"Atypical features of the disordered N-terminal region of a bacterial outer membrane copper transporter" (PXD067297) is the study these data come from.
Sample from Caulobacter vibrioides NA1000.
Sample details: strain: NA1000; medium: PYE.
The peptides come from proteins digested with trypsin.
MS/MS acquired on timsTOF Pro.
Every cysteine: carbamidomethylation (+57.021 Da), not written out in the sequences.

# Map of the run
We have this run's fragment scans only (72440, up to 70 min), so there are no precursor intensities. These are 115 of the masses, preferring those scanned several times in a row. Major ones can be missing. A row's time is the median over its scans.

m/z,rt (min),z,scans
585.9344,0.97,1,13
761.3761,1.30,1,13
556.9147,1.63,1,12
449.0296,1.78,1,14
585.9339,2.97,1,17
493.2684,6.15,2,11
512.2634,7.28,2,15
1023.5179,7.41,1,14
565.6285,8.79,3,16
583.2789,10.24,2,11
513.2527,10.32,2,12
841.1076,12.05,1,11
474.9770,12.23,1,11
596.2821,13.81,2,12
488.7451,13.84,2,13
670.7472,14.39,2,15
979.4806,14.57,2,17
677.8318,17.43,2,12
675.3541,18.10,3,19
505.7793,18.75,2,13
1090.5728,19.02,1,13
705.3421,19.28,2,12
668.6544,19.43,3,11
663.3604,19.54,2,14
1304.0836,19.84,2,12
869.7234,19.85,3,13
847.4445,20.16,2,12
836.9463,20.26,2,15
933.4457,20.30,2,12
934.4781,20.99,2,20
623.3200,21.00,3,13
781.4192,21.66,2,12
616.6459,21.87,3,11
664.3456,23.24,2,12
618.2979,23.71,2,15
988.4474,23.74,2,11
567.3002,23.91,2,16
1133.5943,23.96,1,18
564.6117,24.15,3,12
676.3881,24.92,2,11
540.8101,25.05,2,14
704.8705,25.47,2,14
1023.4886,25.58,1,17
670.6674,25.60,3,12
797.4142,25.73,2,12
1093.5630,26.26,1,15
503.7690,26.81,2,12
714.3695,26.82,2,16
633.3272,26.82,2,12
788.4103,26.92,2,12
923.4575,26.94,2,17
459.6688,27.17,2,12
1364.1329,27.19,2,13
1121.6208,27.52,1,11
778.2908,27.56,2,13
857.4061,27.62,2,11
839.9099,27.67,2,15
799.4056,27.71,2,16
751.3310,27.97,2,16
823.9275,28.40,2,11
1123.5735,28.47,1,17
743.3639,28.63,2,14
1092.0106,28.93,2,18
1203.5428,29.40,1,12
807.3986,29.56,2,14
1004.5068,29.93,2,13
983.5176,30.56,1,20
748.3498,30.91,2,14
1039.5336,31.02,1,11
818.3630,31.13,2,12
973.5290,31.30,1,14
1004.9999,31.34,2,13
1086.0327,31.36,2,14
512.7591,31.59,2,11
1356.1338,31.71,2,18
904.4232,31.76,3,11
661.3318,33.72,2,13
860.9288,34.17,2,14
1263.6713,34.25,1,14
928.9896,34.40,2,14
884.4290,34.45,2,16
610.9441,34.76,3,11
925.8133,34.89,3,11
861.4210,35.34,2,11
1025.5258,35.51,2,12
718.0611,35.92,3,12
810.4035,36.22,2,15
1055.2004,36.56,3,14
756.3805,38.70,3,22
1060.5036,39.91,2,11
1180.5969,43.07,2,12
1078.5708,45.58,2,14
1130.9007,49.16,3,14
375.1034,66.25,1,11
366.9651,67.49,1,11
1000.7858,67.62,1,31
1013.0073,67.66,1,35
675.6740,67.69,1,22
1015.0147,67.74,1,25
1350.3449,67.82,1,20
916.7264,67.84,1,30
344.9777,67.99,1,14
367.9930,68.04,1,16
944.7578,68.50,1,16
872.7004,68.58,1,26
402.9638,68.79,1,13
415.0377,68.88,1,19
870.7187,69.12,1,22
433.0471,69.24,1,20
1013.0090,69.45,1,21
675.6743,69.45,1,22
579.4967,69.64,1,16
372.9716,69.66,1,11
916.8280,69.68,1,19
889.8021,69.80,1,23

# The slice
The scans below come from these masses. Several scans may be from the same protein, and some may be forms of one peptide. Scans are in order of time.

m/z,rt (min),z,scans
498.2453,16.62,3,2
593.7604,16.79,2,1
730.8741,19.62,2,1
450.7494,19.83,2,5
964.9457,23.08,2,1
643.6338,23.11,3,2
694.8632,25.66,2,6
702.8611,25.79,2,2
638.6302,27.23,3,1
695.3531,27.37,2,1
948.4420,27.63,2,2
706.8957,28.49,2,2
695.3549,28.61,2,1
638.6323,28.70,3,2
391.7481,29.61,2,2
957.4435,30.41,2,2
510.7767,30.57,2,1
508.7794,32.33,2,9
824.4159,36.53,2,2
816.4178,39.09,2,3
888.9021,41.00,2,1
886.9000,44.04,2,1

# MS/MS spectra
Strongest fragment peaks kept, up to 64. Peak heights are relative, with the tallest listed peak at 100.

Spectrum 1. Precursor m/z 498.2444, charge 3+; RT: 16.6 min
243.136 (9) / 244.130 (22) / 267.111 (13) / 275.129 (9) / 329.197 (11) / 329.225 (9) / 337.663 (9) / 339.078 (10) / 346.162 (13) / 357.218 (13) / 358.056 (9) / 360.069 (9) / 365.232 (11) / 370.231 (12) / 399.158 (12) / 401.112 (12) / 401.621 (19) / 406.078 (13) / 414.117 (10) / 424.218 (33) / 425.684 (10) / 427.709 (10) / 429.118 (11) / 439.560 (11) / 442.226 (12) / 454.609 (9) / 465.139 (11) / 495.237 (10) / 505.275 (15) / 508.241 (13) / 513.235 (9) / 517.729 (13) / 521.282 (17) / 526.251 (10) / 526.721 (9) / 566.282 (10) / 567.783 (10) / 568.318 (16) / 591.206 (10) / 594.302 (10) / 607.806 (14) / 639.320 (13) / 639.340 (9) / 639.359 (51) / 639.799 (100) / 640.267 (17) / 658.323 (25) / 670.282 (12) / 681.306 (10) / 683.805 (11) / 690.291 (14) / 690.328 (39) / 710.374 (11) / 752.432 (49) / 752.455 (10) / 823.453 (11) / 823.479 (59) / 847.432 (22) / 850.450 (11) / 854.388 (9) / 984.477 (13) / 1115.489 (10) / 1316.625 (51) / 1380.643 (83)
Rank 1: ITM(+15.99)FHHAIESYK
Est. probability: 0.99
Source protein: Imidazolonepropionase related amidohydrolase (CCNA_02050, A0A0H3C824)
Annotated peaks:
346.162: internal HHA
424.218: y7(2+)
427.709: b7(2+)
508.241: y4-H2O
526.251: y4
566.282: y9(2+)
639.340: y5
639.799: y10(2+)
658.323: y11-CH4SO(2+)
681.306: y11-H2O(2+)
690.328: y11(2+)
710.374: y6
847.432: y7
854.388: b7
984.477: y8
Another precursor seems to contribute: TAALAAQPRP (2+), giving b3 244.130, y5 568.318, y6 639.359, y8 823.479

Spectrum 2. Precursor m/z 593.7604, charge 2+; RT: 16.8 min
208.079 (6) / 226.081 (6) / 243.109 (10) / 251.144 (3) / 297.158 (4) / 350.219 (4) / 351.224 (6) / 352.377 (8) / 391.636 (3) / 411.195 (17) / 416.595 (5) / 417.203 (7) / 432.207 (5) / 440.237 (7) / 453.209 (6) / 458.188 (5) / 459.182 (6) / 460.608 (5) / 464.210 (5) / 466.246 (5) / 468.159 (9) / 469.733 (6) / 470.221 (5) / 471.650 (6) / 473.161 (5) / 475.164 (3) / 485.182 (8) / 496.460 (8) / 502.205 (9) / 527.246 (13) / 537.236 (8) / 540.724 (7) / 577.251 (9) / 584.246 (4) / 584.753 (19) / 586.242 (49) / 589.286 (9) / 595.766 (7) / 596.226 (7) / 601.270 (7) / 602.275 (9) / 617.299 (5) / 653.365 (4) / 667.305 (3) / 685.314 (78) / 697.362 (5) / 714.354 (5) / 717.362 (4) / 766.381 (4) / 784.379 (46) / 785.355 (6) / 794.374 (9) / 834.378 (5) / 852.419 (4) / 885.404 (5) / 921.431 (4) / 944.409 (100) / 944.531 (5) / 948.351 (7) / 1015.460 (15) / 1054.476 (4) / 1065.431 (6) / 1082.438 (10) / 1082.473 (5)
Rank 1: NGACVVIHSDD
Est. probability: 0.99
Source protein: Imidazolonepropionase related amidohydrolase (CCNA_02050, A0A0H3C824)
Annotated peaks:
226.081: b3-NH3
243.109: b3
350.219: internal VIH
417.203: b8-H2O(2+)
453.209: internal IHSD
469.733: b9(2+)
473.161: y4
485.182: b5-NH3
502.205: b5
527.246: b10(2+)
584.246: b6-NH3
584.753: precursor-H2O(2+)
586.242: y5
601.270: b6
667.305: y6-H2O
685.314: y6
714.354: b7
766.381: y7-H2O
784.379: y7
834.378: b8-NH3
921.431: b9-NH3
944.409: y8
1015.460: y9
1054.476: y10-H2O

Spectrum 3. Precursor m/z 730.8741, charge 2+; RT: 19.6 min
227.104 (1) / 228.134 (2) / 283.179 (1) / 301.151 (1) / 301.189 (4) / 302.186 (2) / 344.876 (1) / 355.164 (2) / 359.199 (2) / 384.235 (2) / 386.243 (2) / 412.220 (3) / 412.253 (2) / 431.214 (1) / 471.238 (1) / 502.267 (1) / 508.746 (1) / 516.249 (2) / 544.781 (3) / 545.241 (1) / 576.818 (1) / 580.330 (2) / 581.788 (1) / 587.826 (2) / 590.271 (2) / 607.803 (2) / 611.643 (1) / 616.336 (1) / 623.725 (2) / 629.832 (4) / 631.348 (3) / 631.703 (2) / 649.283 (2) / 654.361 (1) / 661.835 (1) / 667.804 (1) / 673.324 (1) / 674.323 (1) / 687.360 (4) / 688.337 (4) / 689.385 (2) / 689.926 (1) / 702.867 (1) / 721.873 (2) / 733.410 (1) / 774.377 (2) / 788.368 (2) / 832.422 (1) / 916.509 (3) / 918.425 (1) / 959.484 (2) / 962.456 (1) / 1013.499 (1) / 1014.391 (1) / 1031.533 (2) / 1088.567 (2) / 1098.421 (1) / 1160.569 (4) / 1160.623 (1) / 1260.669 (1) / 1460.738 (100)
Rank 1: AMGIGDKTGSIEPGK
Est. probability: 0.99
Source protein: Imidazolonepropionase related amidohydrolase (CCNA_02050, A0A0H3C824)
Annotated peaks:
301.189: y3
412.220: y4-H2O
544.781: y11(2+)
545.241: b6
629.832: y13(2+)
673.324: b7
687.360: y7
721.873: precursor-H2O(2+)
774.377: b8
916.509: y9
918.425: b10
1013.499: b11-H2O
1031.533: b11
1088.567: y11
1160.569: b12
1460.738: precursor

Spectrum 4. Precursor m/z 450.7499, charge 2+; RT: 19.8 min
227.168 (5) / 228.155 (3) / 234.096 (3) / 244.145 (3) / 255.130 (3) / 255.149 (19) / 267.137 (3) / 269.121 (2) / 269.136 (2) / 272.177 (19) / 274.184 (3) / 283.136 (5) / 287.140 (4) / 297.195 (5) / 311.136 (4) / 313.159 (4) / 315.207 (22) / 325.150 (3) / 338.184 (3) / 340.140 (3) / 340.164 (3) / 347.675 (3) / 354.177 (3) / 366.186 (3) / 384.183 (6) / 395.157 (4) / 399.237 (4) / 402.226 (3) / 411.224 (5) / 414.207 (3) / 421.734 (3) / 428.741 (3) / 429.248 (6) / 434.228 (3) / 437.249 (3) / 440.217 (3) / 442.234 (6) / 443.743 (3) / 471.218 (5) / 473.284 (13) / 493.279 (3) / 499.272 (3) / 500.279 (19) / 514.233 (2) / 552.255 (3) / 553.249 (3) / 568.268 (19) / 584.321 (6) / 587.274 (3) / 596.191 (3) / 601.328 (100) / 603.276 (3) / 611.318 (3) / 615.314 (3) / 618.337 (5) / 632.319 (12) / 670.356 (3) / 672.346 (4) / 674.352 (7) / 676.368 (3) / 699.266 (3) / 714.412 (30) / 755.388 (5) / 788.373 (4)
Rank 1: WITANPAK
Est. probability: 0.99
Source protein: Imidazolonepropionase related amidohydrolase (CCNA_02050, A0A0H3C824)
Annotated peaks:
272.177: a2
315.207: y3
354.177: internal ANPA
384.183: internal TANP
429.248: y4
442.234: precursor-NH3(2+)
500.279: y5
601.328: y6
714.412: y7

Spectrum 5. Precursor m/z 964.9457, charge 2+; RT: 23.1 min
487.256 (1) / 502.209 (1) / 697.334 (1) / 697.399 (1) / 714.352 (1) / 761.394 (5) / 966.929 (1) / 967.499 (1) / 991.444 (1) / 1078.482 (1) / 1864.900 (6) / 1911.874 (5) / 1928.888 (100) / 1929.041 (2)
Rank 1: NGACVVIHSDDPIM(+15.99)TQR
Est. probability: 0.90
Source protein: Imidazolonepropionase related amidohydrolase (CCNA_02050, A0A0H3C824)
Annotated peaks:
502.209: b5
697.334: b7-NH3
697.399: y6-CH4SO
714.352: b7
761.394: y6
991.444: y8
1078.482: y9
1928.888: precursor

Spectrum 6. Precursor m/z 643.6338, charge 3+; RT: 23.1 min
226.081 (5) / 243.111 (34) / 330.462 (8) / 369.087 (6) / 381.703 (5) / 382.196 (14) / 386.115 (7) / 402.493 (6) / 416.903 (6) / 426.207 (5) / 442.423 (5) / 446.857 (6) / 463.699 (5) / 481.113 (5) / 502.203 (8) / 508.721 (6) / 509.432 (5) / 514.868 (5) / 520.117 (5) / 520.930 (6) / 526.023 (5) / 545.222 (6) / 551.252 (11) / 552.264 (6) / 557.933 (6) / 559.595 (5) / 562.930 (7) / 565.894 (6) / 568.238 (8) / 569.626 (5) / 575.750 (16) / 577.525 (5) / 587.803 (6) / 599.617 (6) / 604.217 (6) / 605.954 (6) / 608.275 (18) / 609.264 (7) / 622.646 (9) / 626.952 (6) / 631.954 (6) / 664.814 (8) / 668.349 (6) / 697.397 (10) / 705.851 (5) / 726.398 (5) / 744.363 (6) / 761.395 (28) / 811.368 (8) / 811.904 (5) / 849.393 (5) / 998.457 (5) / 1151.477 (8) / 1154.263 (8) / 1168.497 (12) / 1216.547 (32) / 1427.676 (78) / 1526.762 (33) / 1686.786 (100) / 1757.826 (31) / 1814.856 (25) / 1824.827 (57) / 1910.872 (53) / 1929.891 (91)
Compared with scan 2, the neutral mass is about 742.37 Da heavier. Recurring here: that scan's b3 and b5. Moved by the same mass: that scan's y6 to 1427.676 (y12 here), y7 to 1526.762 (y13 here), y8 to 1686.786 (y14 here), y9 to 1757.826 (y15 here).
Rank 1: NGACVVIHSDDPIM(+15.99)TQR
Est. probability: 0.99
Source protein: Imidazolonepropionase related amidohydrolase (CCNA_02050, A0A0H3C824)
Annotated peaks:
226.081: b3-NH3
243.111: b3
386.115: b4-NH3
426.207: b8(2+)
502.203: b5
551.252: y4
562.930: y14(3+)
575.750: b11-H2O(2+)
608.275: y10(2+)
664.814: y11(2+)
697.397: y6-CH4SO
705.851: y12-NH3(2+)
744.363: y6-NH3
761.395: y6
1151.477: b11-NH3
1168.497: b11
1427.676: y12
1526.762: y13
1686.786: y14
1757.826: y15
1814.856: y16

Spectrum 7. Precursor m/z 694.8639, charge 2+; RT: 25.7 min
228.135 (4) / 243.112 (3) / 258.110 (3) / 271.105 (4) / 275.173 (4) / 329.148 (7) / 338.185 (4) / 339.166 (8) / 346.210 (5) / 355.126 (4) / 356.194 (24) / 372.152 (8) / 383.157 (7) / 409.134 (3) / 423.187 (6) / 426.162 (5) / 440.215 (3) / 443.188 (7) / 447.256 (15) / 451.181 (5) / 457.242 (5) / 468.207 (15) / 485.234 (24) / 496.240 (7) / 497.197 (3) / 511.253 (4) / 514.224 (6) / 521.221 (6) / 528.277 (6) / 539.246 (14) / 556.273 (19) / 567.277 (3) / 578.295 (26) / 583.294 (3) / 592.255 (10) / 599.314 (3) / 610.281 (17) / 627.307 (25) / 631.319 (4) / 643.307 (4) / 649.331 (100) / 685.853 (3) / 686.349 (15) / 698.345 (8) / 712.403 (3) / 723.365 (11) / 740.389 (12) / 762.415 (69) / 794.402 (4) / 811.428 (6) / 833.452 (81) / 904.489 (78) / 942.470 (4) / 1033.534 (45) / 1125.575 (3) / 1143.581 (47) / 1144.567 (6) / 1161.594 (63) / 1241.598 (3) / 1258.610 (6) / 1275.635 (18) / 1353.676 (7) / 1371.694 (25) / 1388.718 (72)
Rank 1: LNQEAAIAMTAGAK
Est. probability: 0.99
Source protein: Imidazolonepropionase related amidohydrolase (CCNA_02050, A0A0H3C824)
Annotated peaks:
228.135: b2
258.110: internal QE
275.173: y3
329.148: internal QEA
338.185: b3-H2O
339.166: b3-NH3
346.210: y4
356.194: b3
372.152: internal NQE
443.188: internal NQEA
447.256: y5
457.242: a4
468.207: b4-NH3
485.234: b4
528.277: a5
539.246: b5-NH3
556.273: b5
578.295: y6
599.314: a6
610.281: b6-NH3
627.307: b6
631.319: y7-H2O
649.331: y7
685.853: precursor-H2O(2+)
686.349: precursor-NH3(2+)
712.403: a7
723.365: b7-NH3
740.389: b7
762.415: y8
794.402: b8-NH3
811.428: b8
833.452: y9
904.489: y10
942.470: b9
1033.534: y11
1143.581: y12-H2O
1144.567: y12-NH3
1161.594: y12
1258.610: y13-NH3
1275.635: y13
1388.718: precursor

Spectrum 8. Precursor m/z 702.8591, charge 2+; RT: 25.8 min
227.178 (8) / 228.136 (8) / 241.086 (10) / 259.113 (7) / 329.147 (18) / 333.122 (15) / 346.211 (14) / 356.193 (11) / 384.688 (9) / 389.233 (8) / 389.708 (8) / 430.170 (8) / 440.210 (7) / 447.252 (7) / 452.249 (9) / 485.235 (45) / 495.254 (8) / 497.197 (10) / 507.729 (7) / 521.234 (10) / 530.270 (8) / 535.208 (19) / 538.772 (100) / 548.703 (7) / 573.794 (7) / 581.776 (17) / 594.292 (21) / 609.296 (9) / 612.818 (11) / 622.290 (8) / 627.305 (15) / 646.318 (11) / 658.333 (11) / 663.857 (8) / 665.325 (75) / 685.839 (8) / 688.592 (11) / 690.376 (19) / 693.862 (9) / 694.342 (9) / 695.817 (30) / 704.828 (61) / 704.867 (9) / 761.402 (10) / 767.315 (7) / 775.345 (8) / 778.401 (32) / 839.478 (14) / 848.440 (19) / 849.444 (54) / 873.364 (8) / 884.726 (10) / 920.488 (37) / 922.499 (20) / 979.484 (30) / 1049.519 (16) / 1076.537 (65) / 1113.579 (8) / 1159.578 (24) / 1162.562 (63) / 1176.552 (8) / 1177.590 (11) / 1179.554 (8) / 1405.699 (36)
Compared with scan 7, this peptide measures about 15.99 Da heavier. The peaks in common include scan 7's b2, b3, b4, b6, y4 and y5. Moved by the same mass: that scan's y6 to 594.292, y7 to 665.325, y8 to 778.401, y9 to 849.444, y10 to 920.488.
Rank 1: LNQEAAIAM(+15.99)TAGAK
Est. probability: 0.99
Source protein: Imidazolonepropionase related amidohydrolase (CCNA_02050, A0A0H3C824)
Annotated peaks:
228.136: b2
329.147: internal QEA
346.211: y4
356.193: b3
389.708: y8(2+)
447.252: y5
485.235: b4
594.292: y6
609.296: b6-H2O
627.305: b6
646.318: y13(2+)
665.325: y7
693.862: precursor-H2O(2+)
694.342: precursor-NH3(2+)
778.401: y8
849.444: y9
920.488: y10
1049.519: y11
1159.578: y12-H2O
1177.590: y12

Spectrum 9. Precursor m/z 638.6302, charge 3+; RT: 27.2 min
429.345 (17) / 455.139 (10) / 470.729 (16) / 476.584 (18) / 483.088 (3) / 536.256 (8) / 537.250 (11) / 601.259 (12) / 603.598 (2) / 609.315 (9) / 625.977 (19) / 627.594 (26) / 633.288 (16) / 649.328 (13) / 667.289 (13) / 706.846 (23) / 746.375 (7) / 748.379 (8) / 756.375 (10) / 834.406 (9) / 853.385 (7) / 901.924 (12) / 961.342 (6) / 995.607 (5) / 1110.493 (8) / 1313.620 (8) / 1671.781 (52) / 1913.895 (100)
Rank 1: NGACVVIHSDDPIMTQ(+0.98)R
Est. probability: 0.85
Source protein: Imidazolonepropionase related amidohydrolase (CCNA_02050, A0A0H3C824)
Annotated peaks:
536.256: y4
633.288: b12(2+)
649.328: y5
706.846: y12(2+)
746.375: y6
756.375: y13(2+)
834.406: b8-NH3
1313.620: y11
1671.781: y14
1913.895: precursor

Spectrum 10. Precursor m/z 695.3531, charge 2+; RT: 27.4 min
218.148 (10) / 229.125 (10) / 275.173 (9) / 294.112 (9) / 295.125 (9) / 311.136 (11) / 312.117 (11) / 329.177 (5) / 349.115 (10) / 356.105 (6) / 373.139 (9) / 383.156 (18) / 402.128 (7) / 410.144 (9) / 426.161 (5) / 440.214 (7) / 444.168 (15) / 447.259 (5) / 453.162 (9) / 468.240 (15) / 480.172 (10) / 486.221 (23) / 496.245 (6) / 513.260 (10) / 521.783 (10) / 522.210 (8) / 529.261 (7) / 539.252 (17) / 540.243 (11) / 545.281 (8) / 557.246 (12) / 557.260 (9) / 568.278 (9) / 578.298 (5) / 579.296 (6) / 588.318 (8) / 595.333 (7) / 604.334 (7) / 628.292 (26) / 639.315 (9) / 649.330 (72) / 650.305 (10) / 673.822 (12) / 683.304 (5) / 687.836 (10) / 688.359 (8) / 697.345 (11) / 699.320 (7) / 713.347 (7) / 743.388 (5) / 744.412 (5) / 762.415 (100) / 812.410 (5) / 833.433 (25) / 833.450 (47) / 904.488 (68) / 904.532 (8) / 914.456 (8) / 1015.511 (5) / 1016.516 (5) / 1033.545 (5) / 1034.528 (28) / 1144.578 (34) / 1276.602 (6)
Relative to scan 7, the neutral mass is about 0.98 Da heavier. Recurring here: scan 7's y3, y5, y6, y7, y8, y9, y10 and y11. Moved by the same mass: that scan's b4 to 486.221, b5 to 557.260, b6 to 628.292, b8 to 812.410, y13 to 1276.602.
Rank 1: LN(+0.98)QEAAIAMTAGAK
Est. probability: 0.70
Alternative assignments: LNQ(+0.98)EAAIAMTAGAK - 0.25
Source protein: Imidazolonepropionase related amidohydrolase (CCNA_02050, A0A0H3C824)
Annotated peaks under the best match:
218.148: y2
275.173: y3
329.177: a3
444.168: internal N(+0.98)QEA
447.259: y5
486.221: b4
529.261: a5
539.252: b5-H2O
557.260: b5
578.298: y6
628.292: b6
649.330: y7
744.412: y8-H2O
762.415: y8
812.410: b8
833.450: y9
904.488: y10
1015.511: y11-H2O
1016.516: y11-NH3
1033.545: y11
1144.578: y12-NH3
1276.602: y13

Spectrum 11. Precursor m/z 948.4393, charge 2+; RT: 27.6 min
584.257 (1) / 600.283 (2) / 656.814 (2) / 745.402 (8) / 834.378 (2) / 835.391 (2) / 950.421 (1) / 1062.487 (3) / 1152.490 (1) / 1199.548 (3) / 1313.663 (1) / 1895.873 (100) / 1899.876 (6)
Rank 1: N(-17.03)GACVVIHSDDPIMTQR
Est. probability: 0.35
Source protein: Imidazolonepropionase related amidohydrolase (CCNA_02050, A0A0H3C824), if the peptide is right
Annotated peaks:
584.257: b6
600.283: y10(2+)
656.814: y11(2+)
745.402: y6
834.378: b8
1062.487: y9
1199.548: y10
1895.873: precursor

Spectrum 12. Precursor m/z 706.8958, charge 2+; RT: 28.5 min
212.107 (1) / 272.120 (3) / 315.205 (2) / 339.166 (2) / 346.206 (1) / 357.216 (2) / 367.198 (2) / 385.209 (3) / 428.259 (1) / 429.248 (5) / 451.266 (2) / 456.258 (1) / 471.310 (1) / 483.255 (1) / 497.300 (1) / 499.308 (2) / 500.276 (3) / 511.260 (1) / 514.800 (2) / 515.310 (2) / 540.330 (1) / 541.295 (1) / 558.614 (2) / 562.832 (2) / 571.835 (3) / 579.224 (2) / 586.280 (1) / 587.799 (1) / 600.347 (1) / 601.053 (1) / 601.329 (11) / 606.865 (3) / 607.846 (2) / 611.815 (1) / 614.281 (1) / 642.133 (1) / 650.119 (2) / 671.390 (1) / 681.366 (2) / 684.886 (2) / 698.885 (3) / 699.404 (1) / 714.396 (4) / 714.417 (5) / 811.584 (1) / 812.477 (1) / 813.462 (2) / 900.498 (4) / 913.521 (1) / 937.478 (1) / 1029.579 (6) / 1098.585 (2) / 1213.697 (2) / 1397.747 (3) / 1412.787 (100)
Compared with scan 4, this peptide measures about 512.29 Da heavier. The peaks in common include scan 4's y3, y4, y5, y6 and y7.
Rank 1: AEAIKWITANPAK
Est. probability: 0.99
Source protein: Imidazolonepropionase related amidohydrolase (CCNA_02050, A0A0H3C824)
Annotated peaks:
272.120: b3
315.205: y3
357.216: a4
367.198: b4-H2O
385.209: b4
429.248: y4
483.255: y5-NH3
499.308: internal AIKW
500.276: y5
514.800: y9(2+)
541.295: b10-NH3(2+)
562.832: y10-NH3(2+)
601.329: y6
606.865: y11(2+)
671.390: y12(2+)
681.366: b6-H2O
714.417: y7
812.477: b7
900.498: y8
913.521: b8
1098.585: b10
1412.787: precursor

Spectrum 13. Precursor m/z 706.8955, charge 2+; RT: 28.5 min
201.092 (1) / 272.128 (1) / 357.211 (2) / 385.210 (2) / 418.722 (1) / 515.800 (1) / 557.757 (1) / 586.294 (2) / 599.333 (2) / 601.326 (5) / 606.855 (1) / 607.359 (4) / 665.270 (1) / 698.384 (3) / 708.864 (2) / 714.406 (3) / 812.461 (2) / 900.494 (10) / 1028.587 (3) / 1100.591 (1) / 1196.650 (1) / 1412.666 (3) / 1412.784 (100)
The same precursor as scan 12 and at about the same time. The peaks in common include that scan's b3, b4, b7, y6, y7, y8 and y11(2+).
Rank 1: AEAIKWITANPAK
Est. probability: 0.99
Source protein: Imidazolonepropionase related amidohydrolase (CCNA_02050, A0A0H3C824)
Annotated peaks:
272.128: b3
357.211: a4
385.210: b4
601.326: y6
606.855: y11(2+)
698.384: precursor-NH3(2+)
714.406: y7
812.461: b7
900.494: y8
1028.587: y9
1412.784: precursor

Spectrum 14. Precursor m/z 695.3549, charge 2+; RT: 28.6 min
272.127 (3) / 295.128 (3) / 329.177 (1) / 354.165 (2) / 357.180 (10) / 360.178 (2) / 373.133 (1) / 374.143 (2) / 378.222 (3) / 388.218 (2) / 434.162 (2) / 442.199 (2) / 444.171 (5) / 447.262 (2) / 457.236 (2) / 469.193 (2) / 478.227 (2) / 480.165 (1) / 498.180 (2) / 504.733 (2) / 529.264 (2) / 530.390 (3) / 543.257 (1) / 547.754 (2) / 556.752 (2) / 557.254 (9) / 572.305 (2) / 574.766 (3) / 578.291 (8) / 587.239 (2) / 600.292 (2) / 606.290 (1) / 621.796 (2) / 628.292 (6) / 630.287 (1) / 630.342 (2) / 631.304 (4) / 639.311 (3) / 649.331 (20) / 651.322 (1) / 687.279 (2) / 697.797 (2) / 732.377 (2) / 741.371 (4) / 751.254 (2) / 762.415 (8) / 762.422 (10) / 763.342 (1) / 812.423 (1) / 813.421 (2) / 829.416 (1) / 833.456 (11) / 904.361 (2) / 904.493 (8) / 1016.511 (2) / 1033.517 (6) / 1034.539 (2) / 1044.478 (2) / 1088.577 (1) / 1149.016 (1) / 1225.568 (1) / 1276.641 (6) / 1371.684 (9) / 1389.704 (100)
Compared with scan 7, the neutral mass is about 0.98 Da heavier. The peaks in common include that scan's y5, y6, y7, y8, y9, y10 and y11. Shifted by that mass: scan 7's b3 to 357.180, b5 to 557.254, b6 to 628.292, b7 to 741.371, b8 to 812.423.
Rank 1: LN(+0.98)QEAAIAMTAGAK
Est. probability: 0.65
Alternative assignments: LNQ(+0.98)EAAIAMTAGAK - 0.30
Source protein: Imidazolonepropionase related amidohydrolase (CCNA_02050, A0A0H3C824)
Annotated peaks under the best match:
329.177: a3
357.180: b3
373.133: internal N(+0.98)QE
444.171: internal N(+0.98)QEA
447.262: y5
469.193: b4-NH3
529.264: a5
557.254: b5
572.305: y12-H2O(2+)
578.291: y6
628.292: b6
649.331: y7
741.371: b7
762.415: y8
812.423: b8
833.456: y9
904.493: y10
1016.511: y11-NH3
1033.517: y11
1225.568: b13-H2O
1276.641: y13
1389.704: precursor

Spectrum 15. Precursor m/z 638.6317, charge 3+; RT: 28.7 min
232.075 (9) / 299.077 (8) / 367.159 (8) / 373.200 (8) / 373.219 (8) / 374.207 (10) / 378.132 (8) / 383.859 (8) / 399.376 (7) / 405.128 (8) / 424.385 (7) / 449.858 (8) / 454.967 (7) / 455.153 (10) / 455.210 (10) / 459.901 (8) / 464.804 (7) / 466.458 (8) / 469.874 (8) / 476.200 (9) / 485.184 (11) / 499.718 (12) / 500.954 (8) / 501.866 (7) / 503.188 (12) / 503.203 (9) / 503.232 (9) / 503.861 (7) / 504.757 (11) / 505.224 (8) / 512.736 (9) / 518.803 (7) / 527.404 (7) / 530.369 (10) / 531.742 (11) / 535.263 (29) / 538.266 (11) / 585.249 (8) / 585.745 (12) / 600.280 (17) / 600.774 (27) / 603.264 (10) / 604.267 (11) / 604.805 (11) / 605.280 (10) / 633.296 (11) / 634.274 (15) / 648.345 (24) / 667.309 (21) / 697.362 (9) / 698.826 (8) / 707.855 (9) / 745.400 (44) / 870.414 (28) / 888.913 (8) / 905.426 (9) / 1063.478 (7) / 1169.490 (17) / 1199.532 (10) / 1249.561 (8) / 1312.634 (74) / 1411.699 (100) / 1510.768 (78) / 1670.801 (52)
Rank 1: N(+0.98)GACVVIHSDDPIMTQR
Est. probability: 0.95
Source protein: Imidazolonepropionase related amidohydrolase (CCNA_02050, A0A0H3C824)
Annotated peaks:
232.075: internal AC
373.200: y6(2+)
455.153: internal HSDD
485.184: b5-H2O
503.188: b5
531.742: y9(2+)
535.263: y4
585.249: b11(2+)
600.280: y10(2+)
648.345: y5
697.362: y12-H2O(2+)
745.400: y6
1169.490: b11
1199.532: y10
1312.634: y11
1411.699: y12
1510.768: y13
1670.801: y14

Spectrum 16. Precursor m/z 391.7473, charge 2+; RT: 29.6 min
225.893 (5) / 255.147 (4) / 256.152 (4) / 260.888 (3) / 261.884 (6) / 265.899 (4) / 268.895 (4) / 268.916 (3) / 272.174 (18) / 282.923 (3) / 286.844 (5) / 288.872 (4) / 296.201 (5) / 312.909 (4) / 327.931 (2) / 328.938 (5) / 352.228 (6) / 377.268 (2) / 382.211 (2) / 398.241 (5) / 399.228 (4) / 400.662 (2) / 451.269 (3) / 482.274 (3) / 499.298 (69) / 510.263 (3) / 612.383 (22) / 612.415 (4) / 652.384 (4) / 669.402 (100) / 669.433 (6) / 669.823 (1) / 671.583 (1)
Rank 1: LGINIPR
Est. probability: 0.99
Source protein: Imidazolonepropionase related amidohydrolase (CCNA_02050, A0A0H3C824)
Annotated peaks:
255.147: y2-NH3
272.174: y2
398.241: b4
482.274: y4-NH3
499.298: y4
612.383: y5
652.384: y6-NH3
669.402: y6

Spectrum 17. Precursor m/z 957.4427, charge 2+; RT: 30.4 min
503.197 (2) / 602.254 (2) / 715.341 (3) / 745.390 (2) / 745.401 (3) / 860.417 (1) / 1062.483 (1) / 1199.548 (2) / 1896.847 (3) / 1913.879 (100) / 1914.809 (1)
Same neutral mass as scan 15, at another charge, but 2 min later. Recurring here: scan 15's b5, y6 and y10.
Rank 1: N(+0.98)GACVVIHSDDPIMTQR
Est. probability: 0.80
Source protein: Imidazolonepropionase related amidohydrolase (CCNA_02050, A0A0H3C824), if the peptide is right
Annotated peaks:
503.197: b5
602.254: b6
715.341: b7
745.401: y6
860.417: y7
1062.483: y9
1199.548: y10
1913.879: precursor

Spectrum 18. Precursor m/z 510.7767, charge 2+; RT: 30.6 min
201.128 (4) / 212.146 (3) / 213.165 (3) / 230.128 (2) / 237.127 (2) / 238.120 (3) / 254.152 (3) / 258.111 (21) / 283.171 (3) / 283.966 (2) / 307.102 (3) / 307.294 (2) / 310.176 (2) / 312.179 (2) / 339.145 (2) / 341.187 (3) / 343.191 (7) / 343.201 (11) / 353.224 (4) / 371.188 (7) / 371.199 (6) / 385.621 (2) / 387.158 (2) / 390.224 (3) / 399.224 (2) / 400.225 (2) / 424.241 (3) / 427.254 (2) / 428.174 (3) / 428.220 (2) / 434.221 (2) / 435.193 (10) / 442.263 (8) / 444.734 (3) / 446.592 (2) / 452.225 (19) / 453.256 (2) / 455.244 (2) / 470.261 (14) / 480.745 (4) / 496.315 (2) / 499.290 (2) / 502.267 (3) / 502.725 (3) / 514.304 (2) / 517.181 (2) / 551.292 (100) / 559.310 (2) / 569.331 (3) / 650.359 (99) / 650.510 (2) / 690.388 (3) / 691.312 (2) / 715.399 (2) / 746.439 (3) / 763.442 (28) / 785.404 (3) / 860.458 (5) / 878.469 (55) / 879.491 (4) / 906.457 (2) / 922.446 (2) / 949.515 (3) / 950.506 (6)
Rank 1: AADLVVW(+3.99)SR
Est. probability: 0.85
Source protein: Imidazolonepropionase related amidohydrolase (CCNA_02050, A0A0H3C824)
Annotated peaks:
258.111: b3
371.188: b4
399.224: internal ADLV
427.254: internal DLVV
434.221: y3-H2O
435.193: y3-NH3
442.263: a5
452.225: y3
470.261: b5
502.267: precursor-NH3(2+)
551.292: y4
569.331: b6
650.359: y5
763.442: y6
860.458: y7-H2O
878.469: y7
949.515: y8

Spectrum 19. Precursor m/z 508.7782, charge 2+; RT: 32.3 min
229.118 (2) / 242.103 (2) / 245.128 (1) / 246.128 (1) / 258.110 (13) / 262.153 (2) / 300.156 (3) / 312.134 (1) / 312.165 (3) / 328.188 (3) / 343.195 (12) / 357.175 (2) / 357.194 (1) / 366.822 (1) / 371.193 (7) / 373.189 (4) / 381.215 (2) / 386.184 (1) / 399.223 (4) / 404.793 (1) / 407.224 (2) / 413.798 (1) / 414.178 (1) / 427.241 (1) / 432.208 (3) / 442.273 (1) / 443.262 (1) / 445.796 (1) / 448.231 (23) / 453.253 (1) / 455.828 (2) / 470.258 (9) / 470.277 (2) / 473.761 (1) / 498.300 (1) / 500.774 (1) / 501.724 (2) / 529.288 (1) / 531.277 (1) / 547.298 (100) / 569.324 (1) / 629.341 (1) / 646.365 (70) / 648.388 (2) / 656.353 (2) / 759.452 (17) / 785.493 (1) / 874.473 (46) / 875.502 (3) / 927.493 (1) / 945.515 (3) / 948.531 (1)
Relative to scan 18, the neutral mass is about 4.00 Da lighter. Recurring here: scan 18's b3, b4, b5 and b6. Moved by the same mass: scan 18's y3 to 448.231, y4 to 547.298, y5 to 646.365, y6 to 759.452, y7 to 874.473.
Rank 1: AADLVVWSR
Est. probability: 0.99
Source protein: Imidazolonepropionase related amidohydrolase (CCNA_02050, A0A0H3C824)
Annotated peaks:
229.118: internal DL
245.128: y2-NH3
258.110: b3
262.153: y2
300.156: internal ADL
328.188: internal DLV
343.195: a4
371.193: b4
373.189: internal VWS
399.223: internal ADLV
448.231: y3
470.258: b5
529.288: y4-H2O
547.298: y4
569.324: b6
629.341: y5-NH3
646.365: y5
759.452: y6
874.473: y7
927.493: y8-H2O
945.515: y8

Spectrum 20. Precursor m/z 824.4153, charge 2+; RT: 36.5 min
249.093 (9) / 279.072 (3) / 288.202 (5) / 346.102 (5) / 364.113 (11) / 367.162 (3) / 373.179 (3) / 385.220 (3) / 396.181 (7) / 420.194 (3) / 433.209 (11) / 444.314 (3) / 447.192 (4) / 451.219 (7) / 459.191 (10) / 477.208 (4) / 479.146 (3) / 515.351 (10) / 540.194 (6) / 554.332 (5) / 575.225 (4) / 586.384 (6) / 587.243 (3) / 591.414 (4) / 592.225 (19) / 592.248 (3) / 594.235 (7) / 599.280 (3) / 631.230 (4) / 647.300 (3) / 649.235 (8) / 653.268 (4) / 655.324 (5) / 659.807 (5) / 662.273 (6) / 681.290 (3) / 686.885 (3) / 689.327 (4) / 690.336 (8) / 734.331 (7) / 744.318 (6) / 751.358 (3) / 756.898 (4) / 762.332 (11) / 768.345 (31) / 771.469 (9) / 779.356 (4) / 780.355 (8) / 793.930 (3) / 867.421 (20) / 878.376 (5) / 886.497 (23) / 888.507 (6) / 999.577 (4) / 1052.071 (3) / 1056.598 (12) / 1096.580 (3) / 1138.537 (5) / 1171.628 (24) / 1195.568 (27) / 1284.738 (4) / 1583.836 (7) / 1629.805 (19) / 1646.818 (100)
Rank 1: M(+15.99)ESLDGIDANAAILAK
Est. probability: 0.99
Source protein: Imidazolonepropionase related amidohydrolase (CCNA_02050, A0A0H3C824)
Annotated peaks:
249.093: a2
346.102: b3-H2O
364.113: b3
444.314: y4
459.191: b4-H2O
515.351: y5
586.384: y6
592.225: b5
631.230: b6-H2O
649.235: b6
734.331: a7
744.318: b7-H2O
762.332: b7
771.469: y8
886.497: y9
999.577: y10
1056.598: y11
1171.628: y12

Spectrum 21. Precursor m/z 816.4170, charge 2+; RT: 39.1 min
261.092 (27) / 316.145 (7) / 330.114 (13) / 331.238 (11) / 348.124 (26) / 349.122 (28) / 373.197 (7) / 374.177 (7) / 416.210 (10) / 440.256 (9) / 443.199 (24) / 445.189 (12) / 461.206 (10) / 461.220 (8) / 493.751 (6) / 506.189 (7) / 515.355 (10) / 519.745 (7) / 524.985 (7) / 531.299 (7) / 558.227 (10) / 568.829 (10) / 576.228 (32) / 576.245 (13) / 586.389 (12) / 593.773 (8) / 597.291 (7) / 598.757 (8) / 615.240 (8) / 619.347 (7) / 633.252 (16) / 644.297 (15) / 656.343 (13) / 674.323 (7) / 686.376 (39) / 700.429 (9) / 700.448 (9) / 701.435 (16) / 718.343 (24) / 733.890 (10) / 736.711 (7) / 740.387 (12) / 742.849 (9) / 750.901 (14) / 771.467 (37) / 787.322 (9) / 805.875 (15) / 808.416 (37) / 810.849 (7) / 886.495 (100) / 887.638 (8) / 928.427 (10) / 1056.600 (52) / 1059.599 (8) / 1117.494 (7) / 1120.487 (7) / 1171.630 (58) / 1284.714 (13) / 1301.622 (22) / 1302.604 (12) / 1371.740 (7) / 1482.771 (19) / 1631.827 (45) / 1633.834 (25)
Relative to scan 20, this peptide measures about 16.00 Da lighter. The peaks in common include scan 20's y5, y6, y8, y9, y11 and y12. Moved by the same mass: scan 20's b3 to 348.124, b5 to 576.228, b6 to 633.252.
Rank 1: MESLDGIDANAAILAK
Est. probability: 0.99
Source protein: Imidazolonepropionase related amidohydrolase (CCNA_02050, A0A0H3C824)
Annotated peaks:
261.092: b2
330.114: b3-H2O
331.238: y3
348.124: b3
443.199: b4-H2O
445.189: internal ESLD
461.206: b4
515.355: y5
558.227: b5-H2O
576.228: b5
586.389: y6
615.240: b6-H2O
633.252: b6
686.376: y14(2+)
700.429: y7
750.901: y15(2+)
771.467: y8
886.495: y9
1056.600: y11
1117.494: b11
1171.630: y12
1284.714: y13
1301.622: b13
1371.740: y14
1482.771: y15-H2O
1631.827: precursor

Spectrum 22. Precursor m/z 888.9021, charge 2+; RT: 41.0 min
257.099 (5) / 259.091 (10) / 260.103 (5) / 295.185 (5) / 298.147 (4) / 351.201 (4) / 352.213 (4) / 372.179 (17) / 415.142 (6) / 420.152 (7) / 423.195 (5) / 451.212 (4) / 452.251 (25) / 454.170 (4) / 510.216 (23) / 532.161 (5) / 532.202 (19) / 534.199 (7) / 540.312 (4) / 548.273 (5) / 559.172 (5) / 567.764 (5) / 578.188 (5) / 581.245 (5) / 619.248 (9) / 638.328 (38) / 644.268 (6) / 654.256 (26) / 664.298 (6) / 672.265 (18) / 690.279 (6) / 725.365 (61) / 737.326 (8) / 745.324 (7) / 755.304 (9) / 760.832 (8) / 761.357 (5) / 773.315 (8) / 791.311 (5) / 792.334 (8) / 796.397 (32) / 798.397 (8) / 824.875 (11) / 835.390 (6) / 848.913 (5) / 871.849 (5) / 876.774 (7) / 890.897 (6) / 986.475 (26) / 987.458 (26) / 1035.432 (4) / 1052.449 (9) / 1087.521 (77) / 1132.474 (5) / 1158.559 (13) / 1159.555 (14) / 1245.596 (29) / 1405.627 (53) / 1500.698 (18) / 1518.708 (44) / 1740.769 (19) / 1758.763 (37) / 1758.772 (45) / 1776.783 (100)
Rank 1: EEICSATW(+3.99)ASWTGFK
Est. probability: 0.90
Source protein: Imidazolonepropionase related amidohydrolase (CCNA_02050, A0A0H3C824)
Annotated peaks:
259.091: b2
351.201: y3
372.179: b3
452.251: y4
532.202: b4
619.248: b5
638.328: y5
672.265: b6-H2O
690.279: b6
725.365: y6
773.315: b7-H2O
791.311: b7
796.397: y7
986.475: y8
1052.449: b9
1087.521: y9
1158.559: y10
1159.555: y10 isotope
1245.596: y11
1405.627: y12
1500.698: y13-H2O
1518.708: y13
1776.783: precursor

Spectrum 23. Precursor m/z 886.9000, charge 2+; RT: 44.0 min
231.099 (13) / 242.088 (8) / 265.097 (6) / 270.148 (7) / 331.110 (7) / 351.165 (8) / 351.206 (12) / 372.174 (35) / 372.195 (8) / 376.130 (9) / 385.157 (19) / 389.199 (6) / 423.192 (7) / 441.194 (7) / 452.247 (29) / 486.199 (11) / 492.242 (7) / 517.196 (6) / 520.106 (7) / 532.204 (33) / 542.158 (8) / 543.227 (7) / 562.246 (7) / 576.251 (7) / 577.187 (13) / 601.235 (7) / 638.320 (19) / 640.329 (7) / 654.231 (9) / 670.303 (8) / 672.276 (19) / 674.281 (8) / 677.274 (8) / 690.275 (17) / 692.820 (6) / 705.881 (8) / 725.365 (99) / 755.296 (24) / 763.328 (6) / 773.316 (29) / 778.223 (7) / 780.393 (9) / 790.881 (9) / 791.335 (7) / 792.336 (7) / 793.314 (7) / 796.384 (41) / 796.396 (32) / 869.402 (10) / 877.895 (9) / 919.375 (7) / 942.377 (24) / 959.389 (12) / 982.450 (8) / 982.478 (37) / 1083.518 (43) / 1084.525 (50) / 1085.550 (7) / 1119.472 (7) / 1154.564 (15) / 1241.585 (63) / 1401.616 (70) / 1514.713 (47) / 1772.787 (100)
Relative to scan 22, this peptide measures about 4.00 Da lighter. Recurring here: scan 22's b3, b4, b6, y3, y4, y5, y6 and y7. Moved by the same mass: that scan's y8 to 982.478, y9 to 1083.518, y10 to 1154.564, y11 to 1241.585, y12 to 1401.616.
Rank 1: EEICSATWASWTGFK
Est. probability: 0.99
Source protein: Imidazolonepropionase related amidohydrolase (CCNA_02050, A0A0H3C824)
Annotated peaks:
231.099: a2
351.206: y3
372.174: b3
452.247: y4
532.204: b4
601.235: b5-H2O
638.320: y5
672.276: b6-H2O
690.275: b6
725.365: y6
763.328: a7
773.316: b7-H2O
791.335: b7
796.396: y7
877.895: precursor-H2O(2+)
959.389: b8-H2O
982.478: y8
1083.518: y9
1084.525: y9 isotope
1154.564: y10
1241.585: y11
1401.616: y12
1514.713: y13
1772.787: precursor

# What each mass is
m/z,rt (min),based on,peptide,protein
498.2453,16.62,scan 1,ITM(+15.99)FHHAIESYK,Imidazolonepropionase related amidohydrolase (A0A0H3C824)
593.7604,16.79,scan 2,NGACVVIHSDD,Imidazolonepropionase related amidohydrolase (A0A0H3C824)
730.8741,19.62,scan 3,AMGIGDKTGSIEPGK,Imidazolonepropionase related amidohydrolase (A0A0H3C824)
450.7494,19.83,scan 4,WITANPAK,Imidazolonepropionase related amidohydrolase (A0A0H3C824)
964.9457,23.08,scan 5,NGACVVIHSDDPIM(+15.99)TQR,Imidazolonepropionase related amidohydrolase (A0A0H3C824)
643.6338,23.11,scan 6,NGACVVIHSDDPIM(+15.99)TQR,Imidazolonepropionase related amidohydrolase (A0A0H3C824)
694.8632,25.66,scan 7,LNQEAAIAMTAGAK,Imidazolonepropionase related amidohydrolase (A0A0H3C824)
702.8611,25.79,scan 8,LNQEAAIAM(+15.99)TAGAK,Imidazolonepropionase related amidohydrolase (A0A0H3C824)
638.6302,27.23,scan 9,NGACVVIHSDDPIMTQ(+0.98)R,Imidazolonepropionase related amidohydrolase (A0A0H3C824)
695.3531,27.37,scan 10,LN(+0.98)QEAAIAMTAGAK (site uncertain),Imidazolonepropionase related amidohydrolase (A0A0H3C824)
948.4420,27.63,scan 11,N(-17.03)GACVVIHSDDPIMTQR (only a guess),"Imidazolonepropionase related amidohydrolase (A0A0H3C824), if the peptide is right"
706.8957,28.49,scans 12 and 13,AEAIKWITANPAK,Imidazolonepropionase related amidohydrolase (A0A0H3C824)
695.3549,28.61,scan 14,LN(+0.98)QEAAIAMTAGAK (site uncertain),Imidazolonepropionase related amidohydrolase (A0A0H3C824)
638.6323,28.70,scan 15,N(+0.98)GACVVIHSDDPIMTQR,Imidazolonepropionase related amidohydrolase (A0A0H3C824)
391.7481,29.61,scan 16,LGINIPR,Imidazolonepropionase related amidohydrolase (A0A0H3C824)
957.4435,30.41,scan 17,N(+0.98)GACVVIHSDDPIMTQR (uncertain),"Imidazolonepropionase related amidohydrolase (A0A0H3C824), if the peptide is right"
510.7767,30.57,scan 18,AADLVVW(+3.99)SR,Imidazolonepropionase related amidohydrolase (A0A0H3C824)
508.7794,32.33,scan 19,AADLVVWSR,Imidazolonepropionase related amidohydrolase (A0A0H3C824)
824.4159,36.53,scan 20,M(+15.99)ESLDGIDANAAILAK,Imidazolonepropionase related amidohydrolase (A0A0H3C824)
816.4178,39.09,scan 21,MESLDGIDANAAILAK,Imidazolonepropionase related amidohydrolase (A0A0H3C824)
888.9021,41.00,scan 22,EEICSATW(+3.99)ASWTGFK,Imidazolonepropionase related amidohydrolase (A0A0H3C824)
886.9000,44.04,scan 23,EEICSATWASWTGFK,Imidazolonepropionase related amidohydrolase (A0A0H3C824)

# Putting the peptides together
- Scans 1, 2, 3, 4, 5, 6, 7, 8, 9, 10, 12, 13, 14, 15, 16, 18, 19, 20, 21, 22 and 23: 11 peptides of Imidazolonepropionase related amidohydrolase (CCNA_02050, A0A0H3C824). These scans cover residues 321-332 and 340-445 of its 489 residues. Scans 11 and 17 may belong here too.